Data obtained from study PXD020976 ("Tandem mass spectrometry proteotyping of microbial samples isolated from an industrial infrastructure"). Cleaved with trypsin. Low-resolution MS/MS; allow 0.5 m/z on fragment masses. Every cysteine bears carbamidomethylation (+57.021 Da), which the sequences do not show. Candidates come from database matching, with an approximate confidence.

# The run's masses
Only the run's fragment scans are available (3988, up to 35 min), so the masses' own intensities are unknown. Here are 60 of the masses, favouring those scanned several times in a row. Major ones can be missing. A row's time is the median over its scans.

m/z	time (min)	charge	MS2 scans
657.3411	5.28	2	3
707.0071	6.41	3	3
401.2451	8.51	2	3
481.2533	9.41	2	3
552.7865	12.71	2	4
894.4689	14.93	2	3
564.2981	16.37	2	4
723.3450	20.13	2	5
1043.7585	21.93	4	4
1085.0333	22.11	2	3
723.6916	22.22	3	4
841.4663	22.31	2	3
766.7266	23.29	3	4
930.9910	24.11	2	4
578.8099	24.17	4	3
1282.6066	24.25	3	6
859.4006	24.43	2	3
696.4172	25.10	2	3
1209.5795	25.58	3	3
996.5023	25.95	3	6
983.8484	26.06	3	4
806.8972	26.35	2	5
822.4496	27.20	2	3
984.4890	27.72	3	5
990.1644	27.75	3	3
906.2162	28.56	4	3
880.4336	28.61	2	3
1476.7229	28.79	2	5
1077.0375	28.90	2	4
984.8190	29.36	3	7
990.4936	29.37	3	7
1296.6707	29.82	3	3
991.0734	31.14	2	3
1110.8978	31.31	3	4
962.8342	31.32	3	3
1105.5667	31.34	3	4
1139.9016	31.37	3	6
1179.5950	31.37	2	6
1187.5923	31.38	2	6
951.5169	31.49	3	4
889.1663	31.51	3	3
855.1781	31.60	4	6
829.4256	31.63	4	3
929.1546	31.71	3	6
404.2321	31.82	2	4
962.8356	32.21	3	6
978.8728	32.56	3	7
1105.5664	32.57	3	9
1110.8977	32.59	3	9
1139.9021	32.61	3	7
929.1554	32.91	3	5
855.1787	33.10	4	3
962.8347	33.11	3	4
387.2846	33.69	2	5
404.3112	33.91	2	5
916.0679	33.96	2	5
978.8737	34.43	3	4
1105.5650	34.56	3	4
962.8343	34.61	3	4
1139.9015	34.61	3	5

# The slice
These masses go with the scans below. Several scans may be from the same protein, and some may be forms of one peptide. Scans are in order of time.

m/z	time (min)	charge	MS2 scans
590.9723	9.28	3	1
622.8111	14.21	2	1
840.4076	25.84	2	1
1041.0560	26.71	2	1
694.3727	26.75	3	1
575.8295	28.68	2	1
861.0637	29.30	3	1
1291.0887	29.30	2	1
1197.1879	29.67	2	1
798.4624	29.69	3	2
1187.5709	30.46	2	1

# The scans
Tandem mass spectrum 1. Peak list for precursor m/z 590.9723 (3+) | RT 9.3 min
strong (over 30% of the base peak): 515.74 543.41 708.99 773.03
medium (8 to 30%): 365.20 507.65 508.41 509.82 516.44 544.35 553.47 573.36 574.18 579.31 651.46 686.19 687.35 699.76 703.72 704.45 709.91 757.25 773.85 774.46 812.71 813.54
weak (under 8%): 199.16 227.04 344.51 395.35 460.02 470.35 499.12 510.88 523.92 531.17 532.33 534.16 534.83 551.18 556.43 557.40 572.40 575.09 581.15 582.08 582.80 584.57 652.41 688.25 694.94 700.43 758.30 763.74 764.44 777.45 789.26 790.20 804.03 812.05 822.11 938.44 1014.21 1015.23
Assigned peaks:
  365.20 y3
  551.18 y5
  789.26 y7
  507.65 y9++
  543.41 y10++
  651.46 y12++
  708.99 y13++
  773.03 y14++
  515.74 y14+++
  553.47 y15+++
  227.04 b2
  470.35 b4
  557.40 b5
  686.19 b6
  757.25 b7
  703.72 b13++
  777.45 b14++
  812.71 b15++
  199.16 a2
  687.35 b6 isotope
  758.30 b7 isotope
  790.20 y7 isotope
Plausible peptides: {"LIKDSEAPQTHADFAK": "high, 99%"}
Source protein: ABC transporter substrate-binding protein (DEE74_13915, A0A2P4RF08, Ralstonia pickettii)

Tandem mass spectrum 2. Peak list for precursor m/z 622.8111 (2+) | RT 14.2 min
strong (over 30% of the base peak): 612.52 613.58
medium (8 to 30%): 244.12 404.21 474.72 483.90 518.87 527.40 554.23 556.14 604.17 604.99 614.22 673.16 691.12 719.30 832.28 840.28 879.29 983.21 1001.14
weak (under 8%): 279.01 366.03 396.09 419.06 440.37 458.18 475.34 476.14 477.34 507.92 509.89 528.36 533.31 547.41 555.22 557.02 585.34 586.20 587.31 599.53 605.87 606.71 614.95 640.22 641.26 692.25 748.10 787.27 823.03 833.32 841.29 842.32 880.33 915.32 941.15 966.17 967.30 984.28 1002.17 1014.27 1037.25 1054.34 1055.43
Assigned peaks:
  244.12 y2
  554.23 y5
  879.29 y8
  483.90 y9++
  279.01 b2
  366.03 b3
  691.12 b6
  1001.14 b9
  474.72 y9-H2O++
  673.16 b6-H2O
  983.21 b9-H2O
  555.22 y5 isotope
  692.25 b6 isotope
  880.33 y8 isotope
  1002.17 b9 isotope
Plausible peptides: {"YDSPEVPNVPK": "very low, 30%"}
Source protein: ABC transporter substrate-binding protein (DEE74_13915, A0A2P4RF08, Ralstonia pickettii), if the peptide is right

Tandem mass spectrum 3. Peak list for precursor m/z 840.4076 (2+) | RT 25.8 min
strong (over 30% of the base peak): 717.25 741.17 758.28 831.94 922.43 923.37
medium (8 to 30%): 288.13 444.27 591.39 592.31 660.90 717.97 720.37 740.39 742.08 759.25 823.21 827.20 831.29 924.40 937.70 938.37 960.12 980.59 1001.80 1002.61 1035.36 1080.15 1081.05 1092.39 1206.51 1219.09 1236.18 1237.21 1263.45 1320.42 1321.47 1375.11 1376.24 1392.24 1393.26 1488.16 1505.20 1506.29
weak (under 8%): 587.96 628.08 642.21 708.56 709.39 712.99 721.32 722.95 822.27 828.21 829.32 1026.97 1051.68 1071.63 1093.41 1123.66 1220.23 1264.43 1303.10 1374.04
Assigned peaks:
  288.13 y2
  444.27 y4
  591.39 y5
  720.37 y6
  922.43 y8
  1035.36 y9
  1092.39 y10
  1206.51 y11
  1263.45 y12
  1320.42 y13
  660.90 y13++
  717.25 y14++
  587.96 b6
  758.28 b8
  960.12 b10
  628.08 b7-NH3
  740.39 b8-H2O
  741.17 b8-NH3
  827.20 b9-H2O
  831.29 parent-H2O++
  592.31 y5 isotope
  721.32 y6 isotope
  742.08 b8-NH3 isotope
  759.25 b8 isotope
  923.37 y8 isotope
  1093.41 y10 isotope
  1264.43 y12 isotope
  1321.47 y13 isotope
Plausible peptides: {"DMLGGNGISDEFGVIR": "high, 99%"}
Source protein: glutaryl-CoA dehydrogenase (ETF) (DEE74_22155, A0A9Q2C5C3, Ralstonia pickettii)

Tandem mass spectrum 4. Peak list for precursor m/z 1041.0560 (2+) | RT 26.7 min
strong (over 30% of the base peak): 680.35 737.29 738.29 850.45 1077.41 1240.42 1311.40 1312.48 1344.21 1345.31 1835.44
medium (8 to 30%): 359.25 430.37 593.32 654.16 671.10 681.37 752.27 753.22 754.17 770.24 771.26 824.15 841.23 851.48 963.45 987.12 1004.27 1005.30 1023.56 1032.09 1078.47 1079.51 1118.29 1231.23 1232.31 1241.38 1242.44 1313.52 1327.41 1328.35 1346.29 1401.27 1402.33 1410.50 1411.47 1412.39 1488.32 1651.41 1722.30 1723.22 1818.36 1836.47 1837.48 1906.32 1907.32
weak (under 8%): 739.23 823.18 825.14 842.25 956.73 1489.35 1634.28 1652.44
Assigned peaks:
  359.25 y3
  593.32 y5
  680.35 y6
  737.29 y7
  850.45 y8
  963.45 y9
  1077.41 y10
  1240.42 y11
  1311.40 y12
  1410.50 y13
  671.10 b7
  770.24 b8
  841.23 b9
  1004.27 b10
  1118.29 b11
  1231.23 b12
  1651.41 b16
  654.16 b7-NH3
  752.27 b8-H2O
  753.22 b8-NH3
  823.18 b9-H2O
  824.15 b9-NH3
  1327.41 b13-NH3
  1032.09 parent-H2O++
  681.37 y6 isotope
  738.29 y7 isotope
  754.17 b8-NH3 isotope
  771.26 b8 isotope
  825.14 b9-NH3 isotope
  842.25 b9 isotope
  851.48 y8 isotope
  1005.30 b10 isotope
  1078.47 y10 isotope
  1232.31 b12 isotope
  1241.38 y11 isotope
  1312.48 y12 isotope
  1328.35 b13-NH3 isotope
  1411.47 y13 isotope
  1652.44 b16 isotope
Plausible peptides: {"VASGENLVAYNILGSYAIAR": "high, 99%"}
Source protein: ABC transporter substrate-binding protein (DEE74_13915, A0A2P4RF08, Ralstonia pickettii)

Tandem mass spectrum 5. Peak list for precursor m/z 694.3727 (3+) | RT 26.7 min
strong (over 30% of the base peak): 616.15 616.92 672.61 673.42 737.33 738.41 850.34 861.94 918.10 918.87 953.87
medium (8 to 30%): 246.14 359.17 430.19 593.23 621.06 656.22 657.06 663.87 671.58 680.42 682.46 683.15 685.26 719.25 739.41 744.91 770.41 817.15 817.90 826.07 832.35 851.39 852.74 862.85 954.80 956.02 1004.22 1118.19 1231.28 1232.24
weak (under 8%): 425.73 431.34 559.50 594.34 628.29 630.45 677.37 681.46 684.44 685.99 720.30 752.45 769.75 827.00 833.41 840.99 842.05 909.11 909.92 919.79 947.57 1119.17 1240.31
The same neutral mass as scan 4, at another charge and at about the same time. Recurring here: that scan's b8, y3, y5, y6, y7 and y8.
Assigned peaks:
  246.14 y2
  359.17 y3
  430.19 y4
  593.23 y5
  680.42 y6
  737.33 y7
  850.34 y8
  425.73 y8++
  621.06 y11++
  656.22 y12++
  770.41 b8
  616.15 b12++
  672.61 b13++
  744.91 b15++
  861.94 b17++
  918.87 b18++
  953.87 b19++
  719.25 y7-H2O
  832.35 y8-H2O
  752.45 b8-H2O
  663.87 b13-H2O++
  431.34 y4 isotope
  594.34 y5 isotope
  681.46 y6 isotope
  738.41 y7 isotope
  851.39 y8 isotope
Plausible peptides: {"VASGENLVAYNILGSYAIAR": "high, 99%"}
Source protein: ABC transporter substrate-binding protein (DEE74_13915, A0A2P4RF08, Ralstonia pickettii)

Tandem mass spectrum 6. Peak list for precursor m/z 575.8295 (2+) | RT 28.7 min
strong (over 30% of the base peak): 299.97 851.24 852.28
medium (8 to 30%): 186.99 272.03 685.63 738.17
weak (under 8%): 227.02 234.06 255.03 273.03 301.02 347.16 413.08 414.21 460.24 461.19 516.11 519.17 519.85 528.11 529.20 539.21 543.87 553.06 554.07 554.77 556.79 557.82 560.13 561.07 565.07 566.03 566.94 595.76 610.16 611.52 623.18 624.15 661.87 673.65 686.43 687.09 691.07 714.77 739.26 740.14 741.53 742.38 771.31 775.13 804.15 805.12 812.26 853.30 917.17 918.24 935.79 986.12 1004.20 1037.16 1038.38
Assigned peaks:
  234.06 y2
  347.16 y3
  460.24 y4
  623.18 y5
  738.17 y6
  851.24 y7
  519.17 y8++
  299.97 b2
  413.08 b3
  528.11 b4
  691.07 b5
  804.15 b6
  917.17 b7
  272.03 a2
  414.21 b3 isotope
  739.26 y6 isotope
  852.28 y7 isotope
Plausible peptides: {"LWLDYILSK": "high, 99%"}
Source protein: ABC transporter substrate-binding protein (DEE74_13915, A0A2P4RF08, Ralstonia pickettii)

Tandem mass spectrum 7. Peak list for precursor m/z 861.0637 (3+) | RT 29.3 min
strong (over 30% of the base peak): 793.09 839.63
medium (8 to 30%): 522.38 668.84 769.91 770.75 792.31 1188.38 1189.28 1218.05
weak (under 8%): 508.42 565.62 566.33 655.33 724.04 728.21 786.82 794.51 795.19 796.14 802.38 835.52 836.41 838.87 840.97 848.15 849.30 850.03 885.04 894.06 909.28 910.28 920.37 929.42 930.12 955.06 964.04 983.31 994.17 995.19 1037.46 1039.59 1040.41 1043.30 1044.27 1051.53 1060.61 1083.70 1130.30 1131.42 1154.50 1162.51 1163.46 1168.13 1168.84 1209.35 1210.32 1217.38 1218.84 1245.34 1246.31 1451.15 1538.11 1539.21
Assigned peaks:
  655.33 y5
  1043.30 y8
  522.38 y8++
  1130.30 y9
  1245.34 y10
  1162.51 y20++
  724.04 b7
  795.19 b8
  994.17 b10
  668.84 b13++
  769.91 b15++
  1037.46 b19++
  1218.05 b22++
  848.15 b9-H2O
  796.14 b8 isotope
  1044.27 y8 isotope
  1131.42 y9 isotope
  1246.31 y10 isotope
Plausible peptides: {"SAVGFMMAAQDNLDSPQYFDFVK": "high, 99%"}
Source protein: ABC transporter substrate-binding protein (DEE74_13915, A0A2P4RF08, Ralstonia pickettii)

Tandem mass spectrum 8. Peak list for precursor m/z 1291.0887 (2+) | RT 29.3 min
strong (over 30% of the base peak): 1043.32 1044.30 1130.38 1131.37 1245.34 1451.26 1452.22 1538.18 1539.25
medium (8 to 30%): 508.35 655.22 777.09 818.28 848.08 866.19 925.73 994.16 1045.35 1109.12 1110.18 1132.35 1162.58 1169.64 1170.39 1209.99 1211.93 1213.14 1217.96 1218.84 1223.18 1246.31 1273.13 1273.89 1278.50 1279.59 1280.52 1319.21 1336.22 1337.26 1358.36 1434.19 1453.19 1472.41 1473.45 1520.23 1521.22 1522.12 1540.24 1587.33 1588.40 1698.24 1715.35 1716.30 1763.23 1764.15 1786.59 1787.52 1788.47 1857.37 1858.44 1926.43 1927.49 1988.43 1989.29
Same neutral mass as scan 7, at another charge and at about the same time. Recurring here: scan 7's b10, y5, y8, y9, y10 and y20++.
Assigned peaks:
  655.22 y5
  818.28 y6
  1043.32 y8
  1130.38 y9
  1245.34 y10
  1358.36 y11
  1472.41 y12
  1587.33 y13
  1715.35 y14
  1786.59 y15
  1857.37 y16
  1988.43 y17
  1162.58 y20++
  1211.93 y21++
  866.19 b9
  994.16 b10
  1109.12 b11
  1223.18 b12
  1336.22 b13
  1451.26 b14
  1538.18 b15
  1926.43 b18
  777.09 b8-H2O
  848.08 b9-H2O
  1319.21 b13-NH3
  1434.19 b14-NH3
  1520.23 b15-H2O
  1521.22 b15-NH3
  1044.30 y8 isotope
  1110.18 b11 isotope
  1131.37 y9 isotope
  1246.31 y10 isotope
  1337.26 b13 isotope
  1452.22 b14 isotope
  1473.45 y12 isotope
  1522.12 b15-NH3 isotope
  1539.25 b15 isotope
  1588.40 y13 isotope
  1787.52 y15 isotope
  1858.44 y16 isotope
  1927.49 b18 isotope
  1989.29 y17 isotope
Plausible peptides: {"SAVGFMMAAQDNLDSPQYFDFVK": "high, 99%"}
Source protein: ABC transporter substrate-binding protein (DEE74_13915, A0A2P4RF08, Ralstonia pickettii)

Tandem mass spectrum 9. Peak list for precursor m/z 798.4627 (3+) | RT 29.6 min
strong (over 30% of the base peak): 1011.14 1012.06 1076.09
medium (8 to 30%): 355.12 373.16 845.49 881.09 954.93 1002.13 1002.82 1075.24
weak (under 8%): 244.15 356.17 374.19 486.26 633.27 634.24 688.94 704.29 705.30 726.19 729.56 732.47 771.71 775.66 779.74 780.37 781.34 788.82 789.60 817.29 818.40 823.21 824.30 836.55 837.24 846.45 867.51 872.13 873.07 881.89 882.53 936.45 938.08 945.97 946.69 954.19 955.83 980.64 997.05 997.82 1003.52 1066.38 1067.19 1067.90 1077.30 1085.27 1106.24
Assigned peaks:
  244.15 y2
  373.16 y3
  633.27 y5
  704.29 y6
  817.29 y7
  845.49 b16++
  881.09 b17++
  1011.14 b19++
  1076.09 b20++
  355.12 y3-H2O
  872.13 b17-H2O++
  1002.13 b19-H2O++
  1002.82 b19-NH3++
  954.93 y17++ or b18++
  374.19 y3 isotope
  634.24 y5 isotope
  705.30 y6 isotope
  818.40 y7 isotope
Plausible peptides: {"ILGNSIKPIPVDESILAFLEPK": "high, 99%"}
Source protein: ABC transporter substrate-binding protein (DEE74_13915, A0A2P4RF08, Ralstonia pickettii)

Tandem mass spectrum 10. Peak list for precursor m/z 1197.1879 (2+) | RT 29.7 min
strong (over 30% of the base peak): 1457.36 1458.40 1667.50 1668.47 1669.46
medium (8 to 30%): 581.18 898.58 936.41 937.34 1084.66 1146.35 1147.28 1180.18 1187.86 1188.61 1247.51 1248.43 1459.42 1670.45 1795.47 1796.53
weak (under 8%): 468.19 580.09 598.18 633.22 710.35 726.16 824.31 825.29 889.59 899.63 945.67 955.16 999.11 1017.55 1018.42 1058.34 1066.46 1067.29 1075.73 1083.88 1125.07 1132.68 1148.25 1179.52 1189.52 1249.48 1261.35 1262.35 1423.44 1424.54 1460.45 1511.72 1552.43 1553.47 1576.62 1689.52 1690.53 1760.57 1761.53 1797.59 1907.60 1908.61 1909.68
Assigned peaks:
  633.22 y5
  1017.55 y9
  1146.35 y10
  1261.35 y11
  1457.36 y13
  1667.50 y15
  898.58 y16++
  1083.88 y20++
  598.18 b6
  726.16 b7
  936.41 b9
  1247.51 b12
  1576.62 b15
  1760.57 b17
  580.09 b6-H2O
  581.18 b6-NH3
  1187.86 parent-H2O++
  937.34 b9 isotope
  1147.28 y10 isotope
  1248.43 b12 isotope
  1262.35 y11 isotope
  1458.40 y13 isotope
  1668.47 y15 isotope
  1761.53 b17 isotope
Plausible peptides: {"ILGNSIKPIPVDESILAFLEPK": "high, 99%"}
Source protein: ABC transporter substrate-binding protein (DEE74_13915, A0A2P4RF08, Ralstonia pickettii)

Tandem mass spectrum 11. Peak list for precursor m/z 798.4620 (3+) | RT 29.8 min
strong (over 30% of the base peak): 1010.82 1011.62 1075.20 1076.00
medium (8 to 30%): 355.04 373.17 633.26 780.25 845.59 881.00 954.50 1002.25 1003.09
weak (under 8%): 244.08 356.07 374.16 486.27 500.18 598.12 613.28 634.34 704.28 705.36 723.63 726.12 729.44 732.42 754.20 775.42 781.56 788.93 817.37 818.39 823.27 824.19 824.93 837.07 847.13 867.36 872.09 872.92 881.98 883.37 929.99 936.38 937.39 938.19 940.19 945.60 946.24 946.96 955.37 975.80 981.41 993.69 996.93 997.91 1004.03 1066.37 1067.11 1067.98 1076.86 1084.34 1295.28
Same precursor as scan 9 and at about the same time. The peaks in common include that scan's b17++, b19++, b20++, y2, y3, y5, y6 and y7.
Assigned peaks:
  244.08 y2
  373.17 y3
  486.27 y4
  633.26 y5
  704.28 y6
  817.37 y7
  732.42 b14++
  788.93 b15++
  845.59 b16++
  881.00 b17++
  954.50 b18++
  1010.82 b19++
  1076.00 b20++
  355.04 y3-H2O
  872.09 b17-H2O++
  945.60 b18-H2O++
  1002.25 b19-H2O++
  780.25 b15-H2O++ or b15-NH3++
  374.16 y3 isotope
  634.34 y5 isotope
  705.36 y6 isotope
  818.39 y7 isotope
Plausible peptides: {"ILGNSIKPIPVDESILAFLEPK": "high, 99%"}
Source protein: ABC transporter substrate-binding protein (DEE74_13915, A0A2P4RF08, Ralstonia pickettii)

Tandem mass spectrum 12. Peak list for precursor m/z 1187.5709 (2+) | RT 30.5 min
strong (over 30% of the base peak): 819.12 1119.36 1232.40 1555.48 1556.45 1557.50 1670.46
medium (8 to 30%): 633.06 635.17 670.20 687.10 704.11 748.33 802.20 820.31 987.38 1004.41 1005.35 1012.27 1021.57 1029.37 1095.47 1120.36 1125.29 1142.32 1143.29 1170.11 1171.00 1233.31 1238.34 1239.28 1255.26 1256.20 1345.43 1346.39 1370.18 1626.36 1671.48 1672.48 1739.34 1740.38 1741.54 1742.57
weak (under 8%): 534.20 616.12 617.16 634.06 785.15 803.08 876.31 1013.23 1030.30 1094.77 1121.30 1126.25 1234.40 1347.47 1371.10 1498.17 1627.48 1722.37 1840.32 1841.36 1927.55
Assigned peaks:
  534.20 y4
  635.17 y5
  748.33 y6
  876.31 y7
  1004.41 y8
  1119.36 y9
  1232.40 y10
  1345.43 y11
  1555.48 y13
  1670.46 y14
  1741.54 y15
  1021.57 y17++
  1094.77 y18++
  633.06 b5
  704.11 b6
  819.12 b7
  1029.37 b9
  1142.32 b10
  1255.26 b11
  1626.36 b14
  616.12 b5-NH3
  687.10 b6-NH3
  802.20 b7-NH3
  1012.27 b9-NH3
  1125.29 b10-NH3
  1238.34 b11-NH3
  634.06 b5 isotope
  803.08 b7-NH3 isotope
  820.31 b7 isotope
  1005.35 y8 isotope
  1013.23 b9-NH3 isotope
  1030.30 b9 isotope
  1120.36 y9 isotope
  1126.25 b10-NH3 isotope
  1143.29 b10 isotope
  1233.31 y10 isotope
  1239.28 b11-NH3 isotope
  1256.20 b11 isotope
  1346.39 y11 isotope
  1556.45 y13 isotope
  1627.48 b14 isotope
  1671.48 y14 isotope
  1742.57 y15 isotope
Plausible peptides: {"NAFNWADPLLLDQQLTDDER": "high, 99%"}
Source protein: glutaryl-CoA dehydrogenase (ETF) (DEE74_22155, A0A9Q2C5C3, Ralstonia pickettii)

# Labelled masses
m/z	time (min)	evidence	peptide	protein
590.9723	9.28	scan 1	LIKDSEAPQTHADFAK	ABC transporter substrate-binding protein (A0A2P4RF08)
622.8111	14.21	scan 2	YDSPEVPNVPK (only a guess)	ABC transporter substrate-binding protein (A0A2P4RF08), if the peptide is right
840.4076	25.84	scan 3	DMLGGNGISDEFGVIR	glutaryl-CoA dehydrogenase (ETF) (A0A9Q2C5C3)
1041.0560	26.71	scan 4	VASGENLVAYNILGSYAIAR	ABC transporter substrate-binding protein (A0A2P4RF08)
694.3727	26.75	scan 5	VASGENLVAYNILGSYAIAR	ABC transporter substrate-binding protein (A0A2P4RF08)
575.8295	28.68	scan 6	LWLDYILSK	ABC transporter substrate-binding protein (A0A2P4RF08)
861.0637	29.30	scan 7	SAVGFMMAAQDNLDSPQYFDFVK	ABC transporter substrate-binding protein (A0A2P4RF08)
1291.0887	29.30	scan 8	SAVGFMMAAQDNLDSPQYFDFVK	ABC transporter substrate-binding protein (A0A2P4RF08)
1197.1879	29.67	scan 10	ILGNSIKPIPVDESILAFLEPK	ABC transporter substrate-binding protein (A0A2P4RF08)
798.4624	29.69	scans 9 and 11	ILGNSIKPIPVDESILAFLEPK	ABC transporter substrate-binding protein (A0A2P4RF08)
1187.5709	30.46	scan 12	NAFNWADPLLLDQQLTDDER	glutaryl-CoA dehydrogenase (ETF) (A0A9Q2C5C3)

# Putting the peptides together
- Scans 1, 4, 5, 6, 7, 8, 9, 10 and 11: 5 peptides of ABC transporter substrate-binding protein (DEE74_13915, A0A2P4RF08, Ralstonia pickettii). These scans cover residues 160-175, 196-218, 237-256, 293-301 and 332-353 of its 368 residues. Scan 2 may belong here too.
- Scans 3 and 12: 2 peptides of glutaryl-CoA dehydrogenase (ETF) (DEE74_22155, A0A9Q2C5C3, Ralstonia pickettii). These scans cover residues 5-24 and 349-364 of its 397 residues.